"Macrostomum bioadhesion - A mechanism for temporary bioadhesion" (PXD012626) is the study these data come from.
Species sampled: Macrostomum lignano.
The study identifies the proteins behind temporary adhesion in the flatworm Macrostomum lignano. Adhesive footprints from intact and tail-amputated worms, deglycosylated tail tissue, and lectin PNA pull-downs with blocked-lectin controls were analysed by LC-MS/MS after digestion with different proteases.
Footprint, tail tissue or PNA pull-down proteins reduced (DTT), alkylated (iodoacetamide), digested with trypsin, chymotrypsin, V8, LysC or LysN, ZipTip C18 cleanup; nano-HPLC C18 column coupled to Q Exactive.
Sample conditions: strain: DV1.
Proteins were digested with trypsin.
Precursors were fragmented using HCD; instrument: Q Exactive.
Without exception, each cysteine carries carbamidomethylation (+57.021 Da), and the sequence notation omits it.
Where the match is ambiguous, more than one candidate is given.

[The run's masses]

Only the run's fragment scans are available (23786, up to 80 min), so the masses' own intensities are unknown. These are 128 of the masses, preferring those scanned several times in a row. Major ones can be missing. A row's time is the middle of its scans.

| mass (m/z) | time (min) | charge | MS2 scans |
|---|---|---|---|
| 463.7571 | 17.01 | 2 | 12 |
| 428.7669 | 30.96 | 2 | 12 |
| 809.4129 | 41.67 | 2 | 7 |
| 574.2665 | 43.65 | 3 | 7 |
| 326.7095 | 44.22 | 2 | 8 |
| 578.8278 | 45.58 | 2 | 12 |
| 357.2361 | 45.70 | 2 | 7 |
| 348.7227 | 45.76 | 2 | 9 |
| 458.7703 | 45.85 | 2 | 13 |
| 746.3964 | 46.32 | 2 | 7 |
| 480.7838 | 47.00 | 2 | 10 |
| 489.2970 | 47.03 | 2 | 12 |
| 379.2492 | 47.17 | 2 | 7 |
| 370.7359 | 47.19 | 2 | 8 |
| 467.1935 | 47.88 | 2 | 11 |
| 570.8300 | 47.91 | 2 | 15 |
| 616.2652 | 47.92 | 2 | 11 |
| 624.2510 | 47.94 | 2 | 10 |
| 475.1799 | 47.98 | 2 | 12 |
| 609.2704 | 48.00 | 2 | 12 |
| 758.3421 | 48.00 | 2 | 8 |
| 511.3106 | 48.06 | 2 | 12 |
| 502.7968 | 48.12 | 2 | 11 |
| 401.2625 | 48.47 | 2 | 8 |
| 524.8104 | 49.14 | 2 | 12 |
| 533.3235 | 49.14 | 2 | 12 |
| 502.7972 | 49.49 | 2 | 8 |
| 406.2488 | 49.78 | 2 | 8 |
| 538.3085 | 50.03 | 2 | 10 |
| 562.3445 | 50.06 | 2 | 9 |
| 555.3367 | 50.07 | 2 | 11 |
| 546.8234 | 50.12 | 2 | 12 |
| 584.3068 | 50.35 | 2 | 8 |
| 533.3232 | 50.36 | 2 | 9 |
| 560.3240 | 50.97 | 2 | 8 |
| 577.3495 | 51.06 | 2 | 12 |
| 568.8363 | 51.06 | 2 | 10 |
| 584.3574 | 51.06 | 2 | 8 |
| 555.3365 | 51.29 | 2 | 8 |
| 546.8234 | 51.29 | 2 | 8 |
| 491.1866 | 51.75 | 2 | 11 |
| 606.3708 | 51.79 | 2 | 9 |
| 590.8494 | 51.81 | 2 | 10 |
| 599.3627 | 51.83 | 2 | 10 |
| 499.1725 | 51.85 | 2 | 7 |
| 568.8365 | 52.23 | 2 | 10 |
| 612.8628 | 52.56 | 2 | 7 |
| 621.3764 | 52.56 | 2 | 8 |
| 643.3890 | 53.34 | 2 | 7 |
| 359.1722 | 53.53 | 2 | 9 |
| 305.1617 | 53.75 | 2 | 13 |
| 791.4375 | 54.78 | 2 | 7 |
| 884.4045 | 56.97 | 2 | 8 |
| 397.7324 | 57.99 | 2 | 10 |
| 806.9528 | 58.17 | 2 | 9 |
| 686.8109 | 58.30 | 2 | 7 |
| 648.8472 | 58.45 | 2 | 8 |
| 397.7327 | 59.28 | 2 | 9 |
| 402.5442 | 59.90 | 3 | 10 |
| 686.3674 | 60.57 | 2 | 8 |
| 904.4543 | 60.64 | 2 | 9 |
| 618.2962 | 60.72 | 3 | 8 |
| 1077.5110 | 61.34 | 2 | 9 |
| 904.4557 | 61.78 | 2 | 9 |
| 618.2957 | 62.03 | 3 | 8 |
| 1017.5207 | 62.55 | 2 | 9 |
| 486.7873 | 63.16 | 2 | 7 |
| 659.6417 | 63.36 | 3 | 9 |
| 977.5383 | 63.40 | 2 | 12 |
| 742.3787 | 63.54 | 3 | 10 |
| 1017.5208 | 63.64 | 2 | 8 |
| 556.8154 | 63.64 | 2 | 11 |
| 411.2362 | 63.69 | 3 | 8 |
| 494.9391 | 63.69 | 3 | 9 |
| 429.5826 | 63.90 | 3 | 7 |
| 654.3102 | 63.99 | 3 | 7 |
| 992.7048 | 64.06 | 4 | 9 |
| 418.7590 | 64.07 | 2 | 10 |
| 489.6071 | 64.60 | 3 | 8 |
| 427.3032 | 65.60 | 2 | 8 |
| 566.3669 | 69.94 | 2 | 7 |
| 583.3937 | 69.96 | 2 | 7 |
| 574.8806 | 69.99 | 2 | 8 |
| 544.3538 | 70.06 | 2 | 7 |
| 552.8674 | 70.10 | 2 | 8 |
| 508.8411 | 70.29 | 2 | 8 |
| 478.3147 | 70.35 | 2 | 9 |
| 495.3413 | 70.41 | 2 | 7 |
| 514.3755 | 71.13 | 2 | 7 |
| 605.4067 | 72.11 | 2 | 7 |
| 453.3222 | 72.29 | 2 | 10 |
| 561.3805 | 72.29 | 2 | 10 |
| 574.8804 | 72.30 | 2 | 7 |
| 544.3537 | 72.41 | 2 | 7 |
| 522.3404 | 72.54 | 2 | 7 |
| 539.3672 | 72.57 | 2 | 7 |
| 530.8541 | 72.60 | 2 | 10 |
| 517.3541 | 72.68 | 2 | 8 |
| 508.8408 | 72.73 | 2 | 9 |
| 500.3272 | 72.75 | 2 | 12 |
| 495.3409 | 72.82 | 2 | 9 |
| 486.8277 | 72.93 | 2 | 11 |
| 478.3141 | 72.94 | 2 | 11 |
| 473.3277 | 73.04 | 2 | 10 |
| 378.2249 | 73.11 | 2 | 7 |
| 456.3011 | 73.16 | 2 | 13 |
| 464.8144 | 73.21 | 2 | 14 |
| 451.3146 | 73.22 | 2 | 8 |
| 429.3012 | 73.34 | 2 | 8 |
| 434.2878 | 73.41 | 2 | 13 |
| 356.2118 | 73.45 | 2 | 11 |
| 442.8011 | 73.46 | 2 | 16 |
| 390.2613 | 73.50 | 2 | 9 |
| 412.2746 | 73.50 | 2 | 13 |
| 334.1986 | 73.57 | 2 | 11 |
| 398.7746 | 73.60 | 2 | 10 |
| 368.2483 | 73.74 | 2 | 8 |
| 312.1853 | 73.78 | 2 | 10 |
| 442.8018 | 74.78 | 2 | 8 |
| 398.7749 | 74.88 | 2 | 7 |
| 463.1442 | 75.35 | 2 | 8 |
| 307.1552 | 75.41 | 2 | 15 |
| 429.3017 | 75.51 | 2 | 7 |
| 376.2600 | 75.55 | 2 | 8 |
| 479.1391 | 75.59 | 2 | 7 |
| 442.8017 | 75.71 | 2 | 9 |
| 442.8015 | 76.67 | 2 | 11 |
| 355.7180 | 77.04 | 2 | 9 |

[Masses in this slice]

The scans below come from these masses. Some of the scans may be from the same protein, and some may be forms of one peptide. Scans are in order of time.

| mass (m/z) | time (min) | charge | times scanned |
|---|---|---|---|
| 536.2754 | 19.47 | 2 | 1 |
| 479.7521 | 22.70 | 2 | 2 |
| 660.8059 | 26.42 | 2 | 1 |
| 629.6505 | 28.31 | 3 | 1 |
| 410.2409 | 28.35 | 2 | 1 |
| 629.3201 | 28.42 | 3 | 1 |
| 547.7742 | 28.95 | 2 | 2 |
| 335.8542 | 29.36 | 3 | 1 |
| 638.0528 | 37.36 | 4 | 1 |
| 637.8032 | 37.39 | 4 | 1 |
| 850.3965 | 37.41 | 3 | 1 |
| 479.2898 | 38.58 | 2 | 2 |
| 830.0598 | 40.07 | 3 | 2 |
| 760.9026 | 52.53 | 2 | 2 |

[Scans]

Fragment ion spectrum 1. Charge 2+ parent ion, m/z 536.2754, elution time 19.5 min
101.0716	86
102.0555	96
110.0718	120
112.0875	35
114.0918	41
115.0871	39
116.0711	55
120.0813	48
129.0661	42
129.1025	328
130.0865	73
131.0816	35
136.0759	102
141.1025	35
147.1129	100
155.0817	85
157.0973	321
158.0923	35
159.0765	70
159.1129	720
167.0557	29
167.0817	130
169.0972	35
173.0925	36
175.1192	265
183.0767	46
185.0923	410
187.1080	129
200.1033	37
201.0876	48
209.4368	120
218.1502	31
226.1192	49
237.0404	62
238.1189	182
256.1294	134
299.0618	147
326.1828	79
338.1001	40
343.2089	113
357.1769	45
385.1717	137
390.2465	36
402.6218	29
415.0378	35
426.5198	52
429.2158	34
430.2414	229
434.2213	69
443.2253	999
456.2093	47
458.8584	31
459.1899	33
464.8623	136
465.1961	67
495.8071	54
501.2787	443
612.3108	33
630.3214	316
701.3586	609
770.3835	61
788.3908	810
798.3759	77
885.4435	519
Identified fragments:
y9++ 443.23
y8+ 788.39
a2+ 159.11
y7+ 701.36
y9+ 885.44
y5+ 501.28
int. PS 185.09
int. PS-CO 157.10
y6+ 630.32
y1+ 175.12
y4+ 430.24
int. PSA-H2O 238.12
int. PSAE 385.17
int. PSA 256.13
int. PS-H2O 167.08
b2+ 187.11
y3+ 343.21
E immonium 102.06
y3-NH3+ 326.18
int. SA 159.08
y9-H2O++ 434.22
y8-H2O+ 770.38
int. AE 201.09
int. PSAEA 456.21
int. AE-H2O 183.08
int. AE-CO 173.09
int. SA-CO 131.08
y1-NH3+ 158.09
R-NH3 immonium 112.09
b2-H2O+ 169.10
y6-H2O+ 612.31
Assignment: SVPSAEASPAR
Est. probability: 99%

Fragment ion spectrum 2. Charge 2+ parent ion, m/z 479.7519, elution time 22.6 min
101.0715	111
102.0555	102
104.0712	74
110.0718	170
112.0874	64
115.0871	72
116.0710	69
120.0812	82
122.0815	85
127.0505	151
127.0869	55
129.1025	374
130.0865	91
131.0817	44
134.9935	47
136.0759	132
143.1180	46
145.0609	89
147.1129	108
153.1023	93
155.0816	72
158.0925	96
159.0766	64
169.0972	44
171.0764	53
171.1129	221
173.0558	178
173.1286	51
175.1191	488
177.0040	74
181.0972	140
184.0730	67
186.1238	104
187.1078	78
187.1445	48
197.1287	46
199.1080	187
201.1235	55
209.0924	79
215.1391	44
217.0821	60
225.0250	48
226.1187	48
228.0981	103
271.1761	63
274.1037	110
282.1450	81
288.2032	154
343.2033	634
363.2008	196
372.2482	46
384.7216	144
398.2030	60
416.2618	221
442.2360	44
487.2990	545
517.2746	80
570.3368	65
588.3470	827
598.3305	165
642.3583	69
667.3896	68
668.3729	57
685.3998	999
Identified fragments:
y6+ 685.40
y5+ 588.35
y6++ 343.20
y4+ 487.30
y1+ 175.12
y3+ 416.26
int. TP-CO 171.11
int. TP 199.11
b2+ 173.06
y2+ 288.20
y7-H2O++ 384.72
int. TP-H2O 181.10
Q immonium 101.07
b3+ 274.10
y1-NH3+ 158.09
a2+ 145.06
y6-H2O+ 667.39
y5-H2O+ 570.34
R-NH3 immonium 112.09
y2-NH3+ 271.18
int. DT 217.08
int. PTAQ 398.20
y6-NH3+ 668.37
y8-H2O++ 442.24
Assignment: GDTPTAQLR
Est. probability: 99%

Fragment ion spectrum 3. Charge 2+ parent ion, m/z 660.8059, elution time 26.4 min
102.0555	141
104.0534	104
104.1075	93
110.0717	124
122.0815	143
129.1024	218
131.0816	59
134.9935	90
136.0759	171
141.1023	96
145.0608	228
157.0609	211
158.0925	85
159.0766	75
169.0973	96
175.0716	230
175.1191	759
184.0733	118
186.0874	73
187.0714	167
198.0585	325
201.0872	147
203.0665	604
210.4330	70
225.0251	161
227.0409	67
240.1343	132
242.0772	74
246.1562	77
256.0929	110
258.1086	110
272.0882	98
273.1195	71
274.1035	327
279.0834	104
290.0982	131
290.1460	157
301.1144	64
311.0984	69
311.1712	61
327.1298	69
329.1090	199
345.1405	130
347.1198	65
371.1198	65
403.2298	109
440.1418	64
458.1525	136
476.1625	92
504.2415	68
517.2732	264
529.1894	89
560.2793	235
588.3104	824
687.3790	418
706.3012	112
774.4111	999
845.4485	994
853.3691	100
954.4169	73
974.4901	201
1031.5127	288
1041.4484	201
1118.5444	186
Identified fragments:
y7+ 774.41
y8+ 845.45
y5+ 588.31
y1+ 175.12
b2+ 203.07
y6+ 687.38
int. SGE 274.10
y10+ 1031.51
y4+ 517.27
a2+ 175.07
int. SG 145.06
y9+ 974.49
b4-H2O+ 329.11
y11+ 1118.54
int. GE 187.07
y2+ 290.15
int. EA 201.09
E immonium 102.06
b5-H2O+ 458.15
b3+ 290.10
int. SGEA 345.14
int. GEA 258.11
int. SGE-H2O 256.09
y3+ 403.23
b3-H2O+ 272.09
b5+ 476.16
b6-H2O+ 529.19
y1-NH3+ 158.09
int. AS 159.08
int. AN 186.09
y2-NH3+ 273.12
b4+ 347.12
int. AS-CO 131.08
Assignment: SDSGEASVANIDR
Est. probability: 99%

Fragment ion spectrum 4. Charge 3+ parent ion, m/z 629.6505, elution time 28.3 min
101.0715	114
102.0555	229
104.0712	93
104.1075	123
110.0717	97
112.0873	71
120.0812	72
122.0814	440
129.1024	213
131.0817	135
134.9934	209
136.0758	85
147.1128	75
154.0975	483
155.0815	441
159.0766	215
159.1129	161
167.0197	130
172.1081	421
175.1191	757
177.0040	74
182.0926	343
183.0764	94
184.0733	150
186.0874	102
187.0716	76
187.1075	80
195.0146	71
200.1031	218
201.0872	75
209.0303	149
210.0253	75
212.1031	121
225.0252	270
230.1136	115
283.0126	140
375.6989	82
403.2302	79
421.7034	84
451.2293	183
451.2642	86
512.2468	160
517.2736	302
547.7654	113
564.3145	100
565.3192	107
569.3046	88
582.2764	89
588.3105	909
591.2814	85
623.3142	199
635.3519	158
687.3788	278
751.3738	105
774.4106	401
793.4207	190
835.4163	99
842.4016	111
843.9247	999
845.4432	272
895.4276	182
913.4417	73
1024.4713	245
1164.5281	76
Identified fragments:
y16++ 843.92
y5+ 588.31
y1+ 175.12
a2+ 172.11
y7+ 774.41
b2-H2O+ 182.09
y4+ 517.27
y6+ 687.38
y8+ 845.44
b10-NH3+ 1024.47
E immonium 102.06
b2+ 200.10
int. AS 159.08
parent-H2O+++ 623.31
b9-NH3+ 895.43
int. SV-CO 159.11
b10-H2O++ 512.25
int. AS-CO 131.08
a1+ 101.07
b11-H2O++ 547.77
b7-NH3+ 751.37
int. AN 186.09
y16-NH3++ 835.42
b2-NH3+ 183.08
int. PLRSD 569.30
b12-H2O++ 591.28
b7-H2O++ 375.70
int. SV 187.11
y3+ 403.23
int. GE 187.07
int. EA 201.09
R-NH3 immonium 112.09
Assignment: QAPLRSDSGEASVANIDR with an M+1 precursor
Est. probability: 85%
Other possibilities: another sequence or form 15%

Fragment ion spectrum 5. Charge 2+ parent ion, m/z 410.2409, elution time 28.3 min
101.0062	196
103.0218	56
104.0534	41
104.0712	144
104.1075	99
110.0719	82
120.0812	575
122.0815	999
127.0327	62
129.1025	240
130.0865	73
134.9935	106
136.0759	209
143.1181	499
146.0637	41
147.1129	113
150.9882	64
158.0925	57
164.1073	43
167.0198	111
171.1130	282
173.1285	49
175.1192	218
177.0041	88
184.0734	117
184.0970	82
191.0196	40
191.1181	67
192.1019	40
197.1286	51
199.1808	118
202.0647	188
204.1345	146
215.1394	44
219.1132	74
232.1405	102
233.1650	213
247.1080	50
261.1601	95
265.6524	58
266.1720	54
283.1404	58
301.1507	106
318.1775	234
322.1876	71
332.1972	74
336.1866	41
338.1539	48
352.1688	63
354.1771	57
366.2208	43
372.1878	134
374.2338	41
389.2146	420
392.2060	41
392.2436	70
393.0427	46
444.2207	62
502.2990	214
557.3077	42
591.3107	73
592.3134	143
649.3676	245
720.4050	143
Identified fragments:
F immonium 120.08
a2+ 143.12
y4+ 389.21
b2+ 171.11
y6+ 649.37
y1-H2O+ 129.10
b3+ 318.18
b5+ 502.30
y2+ 204.13
y7+ 720.41
y4-NH3+ 372.19
y1+ 147.11
y3-NH3+ 301.15
int. AFI 332.20
y1-NH3+ 130.09
Assignment: VAFIANGK
Est. probability: 99%

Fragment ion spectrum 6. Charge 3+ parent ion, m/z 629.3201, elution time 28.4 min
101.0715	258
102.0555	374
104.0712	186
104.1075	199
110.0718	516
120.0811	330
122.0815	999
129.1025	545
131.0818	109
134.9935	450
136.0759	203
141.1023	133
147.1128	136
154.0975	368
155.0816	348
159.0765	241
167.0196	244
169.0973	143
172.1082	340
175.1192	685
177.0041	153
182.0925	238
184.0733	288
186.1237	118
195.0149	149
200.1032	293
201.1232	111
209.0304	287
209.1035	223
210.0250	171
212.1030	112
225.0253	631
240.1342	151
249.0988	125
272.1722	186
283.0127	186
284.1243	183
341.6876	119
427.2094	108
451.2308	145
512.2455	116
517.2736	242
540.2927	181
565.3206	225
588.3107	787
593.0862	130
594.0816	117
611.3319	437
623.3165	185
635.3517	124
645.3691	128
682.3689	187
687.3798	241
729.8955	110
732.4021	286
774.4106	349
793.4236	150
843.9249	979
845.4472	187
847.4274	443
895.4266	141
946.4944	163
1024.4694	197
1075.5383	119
Against scan 3, the neutral mass is about 565.34 Da heavier. The peaks in common include that scan's y1+, y4+, y5+, y6+, y7+ and y8+.
Identified fragments:
y16++ 843.92
y5+ 588.31
y1+ 175.12
E immonium 102.06
y7+ 774.41
a2+ 172.11
b2+ 200.10
a1+ 101.07
y4+ 517.27
y6+ 687.38
b2-H2O+ 182.09
b10-NH3+ 1024.47
y8+ 845.45
parent-H2O+++ 623.32
b9-NH3+ 895.43
b10-H2O++ 512.25
Assignment: QAPLRSDSGEASVANIDR
Est. probability: 90%
Probable second peptide in the scan: HAAFLAAQEVDSSTGKPR (3+), giving b2+ 209.10, y2+ 272.17, b4+ 427.21, b5+ 540.29, b6+ 611.33, y6+ 645.37, b7+ 682.37, y7+ 732.40, y8+ 847.43, y9+ 946.49, y10+ 1075.54

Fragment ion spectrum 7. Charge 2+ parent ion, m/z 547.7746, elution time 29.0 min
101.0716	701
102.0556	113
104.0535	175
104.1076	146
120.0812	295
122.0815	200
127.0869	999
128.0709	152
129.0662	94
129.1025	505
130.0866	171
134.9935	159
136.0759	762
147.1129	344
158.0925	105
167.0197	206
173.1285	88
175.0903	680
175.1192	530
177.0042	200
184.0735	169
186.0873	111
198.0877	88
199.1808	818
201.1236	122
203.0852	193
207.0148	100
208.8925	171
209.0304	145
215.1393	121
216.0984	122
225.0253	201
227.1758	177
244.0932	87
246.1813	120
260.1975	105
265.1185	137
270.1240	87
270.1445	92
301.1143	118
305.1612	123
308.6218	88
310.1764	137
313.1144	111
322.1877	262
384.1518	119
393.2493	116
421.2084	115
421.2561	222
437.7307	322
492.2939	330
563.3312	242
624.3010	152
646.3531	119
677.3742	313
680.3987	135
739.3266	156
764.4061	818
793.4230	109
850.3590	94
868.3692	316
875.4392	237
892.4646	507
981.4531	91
Identified fragments:
y7+ 764.41
Q immonium 101.07
a2+ 175.09
y1+ 175.12
y8+ 892.46
y4+ 492.29
y8-H2O++ 437.73
y6+ 677.37
F immonium 120.08
y2+ 322.19
y5+ 563.33
y8-NH3+ 875.44
y3+ 421.26
b2+ 203.09
M immonium 104.05
y2-NH3+ 305.16
y1-NH3+ 158.09
Assignment: AMQSNAAVFR
Est. probability: 99%

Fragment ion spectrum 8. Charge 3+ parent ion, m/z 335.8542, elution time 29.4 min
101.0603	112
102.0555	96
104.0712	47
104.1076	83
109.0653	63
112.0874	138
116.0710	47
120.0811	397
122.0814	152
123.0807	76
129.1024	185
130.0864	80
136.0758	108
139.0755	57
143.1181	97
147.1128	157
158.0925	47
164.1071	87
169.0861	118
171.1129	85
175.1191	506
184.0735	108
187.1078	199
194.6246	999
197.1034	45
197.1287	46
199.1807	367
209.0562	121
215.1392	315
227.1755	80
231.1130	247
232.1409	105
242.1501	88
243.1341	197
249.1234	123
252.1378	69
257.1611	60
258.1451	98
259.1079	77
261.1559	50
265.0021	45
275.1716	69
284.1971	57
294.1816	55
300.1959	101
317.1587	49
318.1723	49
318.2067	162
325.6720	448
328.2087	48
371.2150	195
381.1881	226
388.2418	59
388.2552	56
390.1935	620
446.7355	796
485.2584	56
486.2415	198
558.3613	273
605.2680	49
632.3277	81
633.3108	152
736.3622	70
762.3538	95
Identified fragments:
y3++ 194.62
y7++ 446.74
y6++ 390.19
y1+ 175.12
y5++ 325.67
F immonium 120.08
a2+ 199.18
y6-H2O++ 381.19
y4-NH3+ 486.24
y4-H2O++ 243.13
y3-NH3+ 371.22
y5-NH3+ 633.31
R-NH3 immonium 112.09
E immonium 102.06
y6-NH3+ 762.35
y5-H2O+ 632.33
b2+ 227.18
y4++ 252.14
y3+ 388.24
y4-H2O+ 485.26
y5-NH3++ 317.16
y1-NH3+ 158.09
Assignment: ILEFDGRR
Est. probability: 99%

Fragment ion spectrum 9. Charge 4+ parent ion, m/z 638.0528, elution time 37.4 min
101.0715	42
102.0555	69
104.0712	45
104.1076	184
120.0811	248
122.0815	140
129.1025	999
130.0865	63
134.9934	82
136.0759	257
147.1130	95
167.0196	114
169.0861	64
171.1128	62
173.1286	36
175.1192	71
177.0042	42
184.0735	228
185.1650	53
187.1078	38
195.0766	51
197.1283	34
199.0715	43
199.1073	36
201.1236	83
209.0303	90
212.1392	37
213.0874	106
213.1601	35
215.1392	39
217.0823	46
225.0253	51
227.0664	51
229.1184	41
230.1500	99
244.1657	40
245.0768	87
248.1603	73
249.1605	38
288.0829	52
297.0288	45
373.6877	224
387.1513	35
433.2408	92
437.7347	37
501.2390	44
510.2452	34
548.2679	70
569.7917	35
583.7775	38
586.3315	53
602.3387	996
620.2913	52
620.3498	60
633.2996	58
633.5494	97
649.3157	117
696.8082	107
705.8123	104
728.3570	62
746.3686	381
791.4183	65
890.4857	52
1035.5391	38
Identified fragments:
y1-H2O+ 129.10
y7+ 746.37
Y immonium 136.08
F immonium 120.08
y7++ 373.69
y6+ 649.32
b11-H2O++ 696.81
b11++ 705.81
y2-H2O+ 230.15
parent-NH3++++ 633.55
y1+ 147.11
y4+ 433.24
b2+ 245.08
y2+ 248.16
y5+ 548.27
a1+ 102.06
y1-NH3+ 130.09
y7-H2O+ 728.36
parent-H2O++++ 633.30
b2-H2O+ 227.07
a2+ 217.08
b8-H2O++ 501.24
Q immonium 101.07
y8++ 437.73
y10++ 569.79
b8++ 510.25
Assignment: EDFKDRIDEFDYTKPTDGQTK with an M+1 precursor
Est. probability: 99%

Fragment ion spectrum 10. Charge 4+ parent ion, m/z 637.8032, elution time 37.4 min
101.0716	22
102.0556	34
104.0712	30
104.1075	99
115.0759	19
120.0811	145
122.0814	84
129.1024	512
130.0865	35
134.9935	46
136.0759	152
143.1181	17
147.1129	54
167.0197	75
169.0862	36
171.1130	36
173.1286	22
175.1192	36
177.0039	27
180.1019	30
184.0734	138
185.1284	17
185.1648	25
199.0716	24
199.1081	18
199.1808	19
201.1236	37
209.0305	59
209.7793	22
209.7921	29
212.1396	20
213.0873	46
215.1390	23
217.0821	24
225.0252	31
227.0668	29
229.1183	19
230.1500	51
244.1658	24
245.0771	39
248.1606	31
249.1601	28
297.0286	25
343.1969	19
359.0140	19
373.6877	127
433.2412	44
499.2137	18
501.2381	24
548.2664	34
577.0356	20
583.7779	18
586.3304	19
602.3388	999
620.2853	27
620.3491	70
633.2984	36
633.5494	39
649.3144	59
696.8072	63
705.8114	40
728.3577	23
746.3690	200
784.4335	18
Identified fragments:
y1-H2O+ 129.10
y7+ 746.37
Y immonium 136.08
F immonium 120.08
y7++ 373.69
b11-H2O++ 696.81
y6+ 649.31
y1+ 147.11
y2-H2O+ 230.15
y4+ 433.24
b11++ 705.81
b2+ 245.08
parent-NH3++++ 633.55
parent-H2O++++ 633.30
y1-NH3+ 130.09
a1+ 102.06
y5+ 548.27
y2+ 248.16
y3-NH3++ 180.10
b2-H2O+ 227.07
b8-H2O++ 501.24
a2+ 217.08
y7-H2O+ 728.36
Q immonium 101.07
int. PTDGQ 499.21
Assignment: EDFKDRIDEFDYTKPTDGQTK
Est. probability: 90%

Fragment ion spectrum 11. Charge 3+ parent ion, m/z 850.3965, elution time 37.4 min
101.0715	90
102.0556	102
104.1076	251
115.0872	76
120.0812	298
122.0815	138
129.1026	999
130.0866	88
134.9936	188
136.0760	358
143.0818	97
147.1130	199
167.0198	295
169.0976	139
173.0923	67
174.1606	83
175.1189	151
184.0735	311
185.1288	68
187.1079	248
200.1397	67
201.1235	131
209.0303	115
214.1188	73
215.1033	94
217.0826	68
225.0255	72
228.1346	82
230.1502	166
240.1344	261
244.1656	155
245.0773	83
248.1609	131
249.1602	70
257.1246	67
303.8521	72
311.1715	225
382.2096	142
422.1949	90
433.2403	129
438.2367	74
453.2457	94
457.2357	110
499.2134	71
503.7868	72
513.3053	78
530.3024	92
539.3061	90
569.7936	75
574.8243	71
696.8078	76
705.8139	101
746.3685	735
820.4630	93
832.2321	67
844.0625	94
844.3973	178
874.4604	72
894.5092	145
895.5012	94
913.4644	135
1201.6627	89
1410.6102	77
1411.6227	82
Identified fragments:
y1-H2O+ 129.10
y7+ 746.37
Y immonium 136.08
F immonium 120.08
y1+ 147.11
parent-NH3+++ 844.40
y2-H2O+ 230.15
y2+ 248.16
y4+ 433.24
a1+ 102.06
b11++ 705.81
parent-H2O+++ 844.06
Q immonium 101.07
y1-NH3+ 130.09
b2+ 245.08
b11+ iso1 1411.62
b11+ 1410.61
b11-H2O++ 696.81
y10++ 569.79
y8+ 874.46
int. PTDGQ 499.21
a2+ 217.08
Assignment: EDFKDRIDEFDYTKPTDGQTK with an M+1 precursor
Est. probability: 90%

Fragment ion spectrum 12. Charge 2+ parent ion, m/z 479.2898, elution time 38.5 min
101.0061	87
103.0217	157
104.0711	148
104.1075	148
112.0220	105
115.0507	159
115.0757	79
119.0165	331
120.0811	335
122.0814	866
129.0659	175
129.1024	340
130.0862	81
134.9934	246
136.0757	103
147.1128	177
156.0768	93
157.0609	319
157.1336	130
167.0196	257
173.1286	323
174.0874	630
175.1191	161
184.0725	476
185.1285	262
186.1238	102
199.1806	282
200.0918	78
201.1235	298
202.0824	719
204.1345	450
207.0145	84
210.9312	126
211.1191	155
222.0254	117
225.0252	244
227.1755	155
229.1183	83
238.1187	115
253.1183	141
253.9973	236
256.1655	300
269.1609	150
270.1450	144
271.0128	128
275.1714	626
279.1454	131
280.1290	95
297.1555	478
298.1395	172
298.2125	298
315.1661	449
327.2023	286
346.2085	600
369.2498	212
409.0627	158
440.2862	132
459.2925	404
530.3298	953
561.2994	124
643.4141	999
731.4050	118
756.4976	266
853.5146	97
Identified fragments:
y7+ 643.41
y6+ 530.33
b2+ 202.08
a2+ 174.09
y3+ 275.17
y4+ 346.21
b3-H2O+ 297.16
b2-H2O+ 184.07
y2+ 204.13
b3+ 315.17
y5+ 459.29
y1-H2O+ 129.10
int. SI-CO 173.13
int. ALA 256.17
int. IIA 298.21
int. SI 201.12
int. ALAA 327.20
int. II-CO 199.18
y8+ 756.50
int. IA 185.13
int. IALA 369.25
y1+ 147.11
int. AG 129.07
b3-NH3+ 298.14
int. II 227.18
int. IA-CO 157.13
y2-H2O+ 186.12
y1-NH3+ 130.09
Assignment: NSIIALAAGK
Est. probability: 99%

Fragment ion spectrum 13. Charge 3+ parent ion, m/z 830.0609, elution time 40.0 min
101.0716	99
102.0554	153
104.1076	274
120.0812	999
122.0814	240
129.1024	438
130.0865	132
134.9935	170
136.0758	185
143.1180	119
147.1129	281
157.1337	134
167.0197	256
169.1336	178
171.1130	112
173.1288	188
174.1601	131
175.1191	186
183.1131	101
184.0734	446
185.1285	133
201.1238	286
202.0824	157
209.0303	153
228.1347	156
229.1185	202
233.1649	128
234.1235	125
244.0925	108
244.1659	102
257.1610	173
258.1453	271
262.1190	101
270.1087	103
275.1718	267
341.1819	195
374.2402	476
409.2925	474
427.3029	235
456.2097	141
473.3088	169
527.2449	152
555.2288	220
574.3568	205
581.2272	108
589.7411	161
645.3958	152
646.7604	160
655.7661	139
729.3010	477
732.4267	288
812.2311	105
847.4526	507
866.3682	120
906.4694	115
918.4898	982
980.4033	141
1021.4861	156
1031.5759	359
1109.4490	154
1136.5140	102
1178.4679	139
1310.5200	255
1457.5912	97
Identified fragments:
F immonium 120.08
y9+ 918.49
y8+ 847.45
b14++ 729.30
y3+ 374.24
int. SN-H2O 184.07
y1-H2O+ 129.10
y10+ 1031.58
y7+ 732.43
int. TV 201.12
y1+ 147.11
y2-NH3+ 258.15
y2+ 275.17
b13+ 1310.52
b11++ 555.23
y5+ 574.36
int. GPVS 341.18
int. TV-CO 173.13
y2-H2O+ 257.16
y4+ 473.31
b12-H2O++ 589.74
b13-H2O++ 646.76
int. SN 202.08
int. VQ 228.13
b11+ 1109.45
E immonium 102.06
y6+ 645.40
b5+ 456.21
b10+ 980.40
b13++ 655.77
b12-H2O+ 1178.47
int. LA-CO 157.13
int. LA 185.13
y1-NH3+ 130.09
int. NF-CO 234.12
b9+ 866.37
int. NE 244.09
b3+ 270.11
int. TV-H2O 183.11
int. NF 262.12
Q immonium 101.07
b14+ 1457.59
Assignment: DGPVSHGDTNESNFLADSATVVQK
Est. probability: 99%

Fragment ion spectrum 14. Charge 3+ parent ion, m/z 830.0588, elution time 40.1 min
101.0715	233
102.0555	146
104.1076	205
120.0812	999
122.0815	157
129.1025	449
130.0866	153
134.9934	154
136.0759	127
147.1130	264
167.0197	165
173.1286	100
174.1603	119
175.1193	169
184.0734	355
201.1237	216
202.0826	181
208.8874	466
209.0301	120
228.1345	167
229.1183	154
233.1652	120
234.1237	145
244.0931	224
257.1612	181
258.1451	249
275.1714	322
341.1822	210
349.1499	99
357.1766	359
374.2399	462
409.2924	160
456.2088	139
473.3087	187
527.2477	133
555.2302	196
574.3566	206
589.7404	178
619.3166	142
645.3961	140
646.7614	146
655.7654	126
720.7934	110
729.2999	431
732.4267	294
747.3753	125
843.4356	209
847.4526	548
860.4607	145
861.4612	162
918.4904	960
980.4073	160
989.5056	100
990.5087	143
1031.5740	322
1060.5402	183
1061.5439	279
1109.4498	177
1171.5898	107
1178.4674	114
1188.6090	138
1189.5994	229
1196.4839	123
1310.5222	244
The same precursor as scan 13 and at about the same time. Recurring here: scan 13's y3+, y4+, y5+, y6+, y7+, y8+, y9+ and y10+.
Identified fragments:
F immonium 120.08
y9+ 918.49
y8+ 847.45
y3+ 374.24
y1-H2O+ 129.10
b14++ 729.30
int. SN-H2O 184.07
y2+ 275.17
y10+ 1031.57
y7+ 732.43
y1+ 147.11
y2-NH3+ 258.15
b13+ 1310.52
Q immonium 101.07
int. NE 244.09
int. TV 201.12
int. GPVS 341.18
y5+ 574.36
b11++ 555.23
y4+ 473.31
y2-H2O+ 257.16
int. SN 202.08
b12-H2O++ 589.74
b11+ 1109.45
int. VQ 228.13
b10+ 980.41
y1-NH3+ 130.09
b13-H2O++ 646.76
E immonium 102.06
y6+ 645.40
b5+ 456.21
b13++ 655.77
b12+ 1196.48
b12-H2O+ 1178.47
b14-NH3++ 720.79
int. TV-CO 173.13
int. SNF 349.15
Assignment: DGPVSHGDTNESNFLADSATVVQK
Est. probability: 99%

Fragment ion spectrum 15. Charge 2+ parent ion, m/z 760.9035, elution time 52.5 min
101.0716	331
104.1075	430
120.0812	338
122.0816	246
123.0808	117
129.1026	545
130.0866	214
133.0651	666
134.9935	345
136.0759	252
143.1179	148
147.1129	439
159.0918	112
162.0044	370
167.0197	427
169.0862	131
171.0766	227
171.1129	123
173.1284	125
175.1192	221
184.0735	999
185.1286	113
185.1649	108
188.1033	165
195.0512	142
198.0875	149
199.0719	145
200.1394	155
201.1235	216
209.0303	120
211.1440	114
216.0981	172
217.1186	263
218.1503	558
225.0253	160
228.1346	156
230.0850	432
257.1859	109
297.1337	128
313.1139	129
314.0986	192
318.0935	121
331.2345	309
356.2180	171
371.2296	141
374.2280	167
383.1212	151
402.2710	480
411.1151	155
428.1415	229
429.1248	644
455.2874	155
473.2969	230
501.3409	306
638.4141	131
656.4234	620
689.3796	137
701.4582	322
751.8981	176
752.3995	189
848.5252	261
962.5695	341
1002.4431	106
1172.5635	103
Identified fragments:
b4-NH3+ 429.12
y2+ 218.15
y1-H2O+ 129.10
y4+ 402.27
y1+ 147.11
y9+ 962.57
F immonium 120.08
a1+ 101.07
y7+ 701.46
y3+ 331.23
y5+ 501.34
y8+ 848.53
b4-H2O+ 428.14
y2-NH3+ 201.12
y1-NH3+ 130.09
b3-NH3+ 314.10
parent-H2O++ iso1 752.40
parent-H2O++ 751.90
b2+ 216.10
a2+ 188.10
int. LN 228.13
y2-H2O+ 200.14
b2-H2O+ 198.09
int. VA-CO 143.12
b2-NH3+ 199.07
int. SIVA 371.23
b3-H2O+ 313.11
int. VA 171.11
int. SDD 318.09
int. AL 185.13
b11-H2O+ 1172.56
Assignment: QSDDLNFSIVALAK
Est. probability: 99%

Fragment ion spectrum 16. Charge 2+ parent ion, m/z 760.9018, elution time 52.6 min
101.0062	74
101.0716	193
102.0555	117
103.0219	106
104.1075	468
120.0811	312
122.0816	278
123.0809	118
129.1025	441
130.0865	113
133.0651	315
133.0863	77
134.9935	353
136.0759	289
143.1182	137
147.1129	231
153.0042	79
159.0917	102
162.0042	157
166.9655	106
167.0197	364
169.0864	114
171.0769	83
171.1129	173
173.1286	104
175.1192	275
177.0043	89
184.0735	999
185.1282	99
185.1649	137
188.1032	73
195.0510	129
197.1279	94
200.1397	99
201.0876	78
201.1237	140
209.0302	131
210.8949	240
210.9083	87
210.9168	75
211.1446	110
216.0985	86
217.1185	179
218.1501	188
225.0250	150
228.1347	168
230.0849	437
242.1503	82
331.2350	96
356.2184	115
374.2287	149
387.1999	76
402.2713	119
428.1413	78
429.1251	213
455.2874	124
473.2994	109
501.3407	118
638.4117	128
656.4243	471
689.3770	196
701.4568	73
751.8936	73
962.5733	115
Same precursor as scan 15 and at about the same time. Recurring here: that scan's b2+, y1+, y2+, y3+, y4+, y5+, y7+ and y9+.
Identified fragments:
y1-H2O+ 129.10
F immonium 120.08
y1+ 147.11
b4-NH3+ 429.13
a1+ 101.07
y2+ 218.15
y2-NH3+ 201.12
y4+ 402.27
y5+ 501.34
y9+ 962.57
y1-NH3+ 130.09
y2-H2O+ 200.14
y3+ 331.24
b2+ 216.10
b4-H2O+ 428.14
y7+ 701.46
parent-H2O++ 751.89
a2+ 188.10
Assignment: QSDDLNFSIVALAK
Est. probability: 99%

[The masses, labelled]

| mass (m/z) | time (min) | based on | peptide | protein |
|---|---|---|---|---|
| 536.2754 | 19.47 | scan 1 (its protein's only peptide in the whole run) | SVPSAEASPAR | ANK_REP_REGION domain-containing protein (A0A1I8FS71) (rests on one peptide) |
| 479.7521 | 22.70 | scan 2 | GDTPTAQLR | Succinate dehydrogenase [ubiquinone] flavoprotein subunit, mitochondrial (A0A1I8I2N2) |
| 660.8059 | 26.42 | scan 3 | SDSGEASVANIDR | Succinate dehydrogenase [ubiquinone] flavoprotein subunit, mitochondrial (A0A1I8I2N2) |
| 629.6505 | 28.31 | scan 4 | QAPLRSDSGEASVANIDR with an M+1 precursor | Succinate dehydrogenase [ubiquinone] flavoprotein subunit, mitochondrial (A0A1I8I2N2) |
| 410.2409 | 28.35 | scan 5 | VAFIANGK | Large ribosomal subunit protein eL14 (A0A1I8HNV9) |
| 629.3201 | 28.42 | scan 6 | QAPLRSDSGEASVANIDR | Succinate dehydrogenase [ubiquinone] flavoprotein subunit, mitochondrial (A0A1I8I2N2) |
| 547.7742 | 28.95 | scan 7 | AMQSNAAVFR | Succinate dehydrogenase [ubiquinone] flavoprotein subunit, mitochondrial (A0A1I8I2N2) |
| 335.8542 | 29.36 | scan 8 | ILEFDGRR | Ubiquitin carboxyl-terminal hydrolase (A0A1I8HFY2) |
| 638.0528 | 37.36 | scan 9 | EDFKDRIDEFDYTKPTDGQTK with an M+1 precursor | Succinate dehydrogenase [ubiquinone] flavoprotein subunit, mitochondrial (A0A1I8I2N2) |
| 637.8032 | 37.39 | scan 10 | EDFKDRIDEFDYTKPTDGQTK | Succinate dehydrogenase [ubiquinone] flavoprotein subunit, mitochondrial (A0A1I8I2N2) |
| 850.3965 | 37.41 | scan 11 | EDFKDRIDEFDYTKPTDGQTK with an M+1 precursor | Succinate dehydrogenase [ubiquinone] flavoprotein subunit, mitochondrial (A0A1I8I2N2) |
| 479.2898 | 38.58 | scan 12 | NSIIALAAGK | Large ribosomal subunit protein eL14 (A0A1I8HNV9) |
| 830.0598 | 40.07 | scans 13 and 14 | DGPVSHGDTNESNFLADSATVVQK | Ubiquitin carboxyl-terminal hydrolase (A0A1I8HFY2) |
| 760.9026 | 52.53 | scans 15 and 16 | QSDDLNFSIVALAK | Ubiquitin carboxyl-terminal hydrolase (A0A1I8HFY2) |

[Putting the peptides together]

- Scans 2, 3, 4, 6, 7, 9, 10 and 11: 5 peptides of Succinate dehydrogenase [ubiquinone] flavoprotein subunit, mitochondrial (A0A1I8I2N2). These scans cover residues 1189-1206, 1212-1220, 1226-1235 and 1303-1323 of its 1995 residues.
- Scans 5 and 12: 2 peptides of Large ribosomal subunit protein eL14 (A0A1I8HNV9). These scans cover residues 13-20 and 121-130 of its 1140 residues.
- Scans 8, 13, 14, 15 and 16: 3 peptides of Ubiquitin carboxyl-terminal hydrolase (A0A1I8HFY2). These scans cover residues 232-263 and 268-281 of its 286 residues.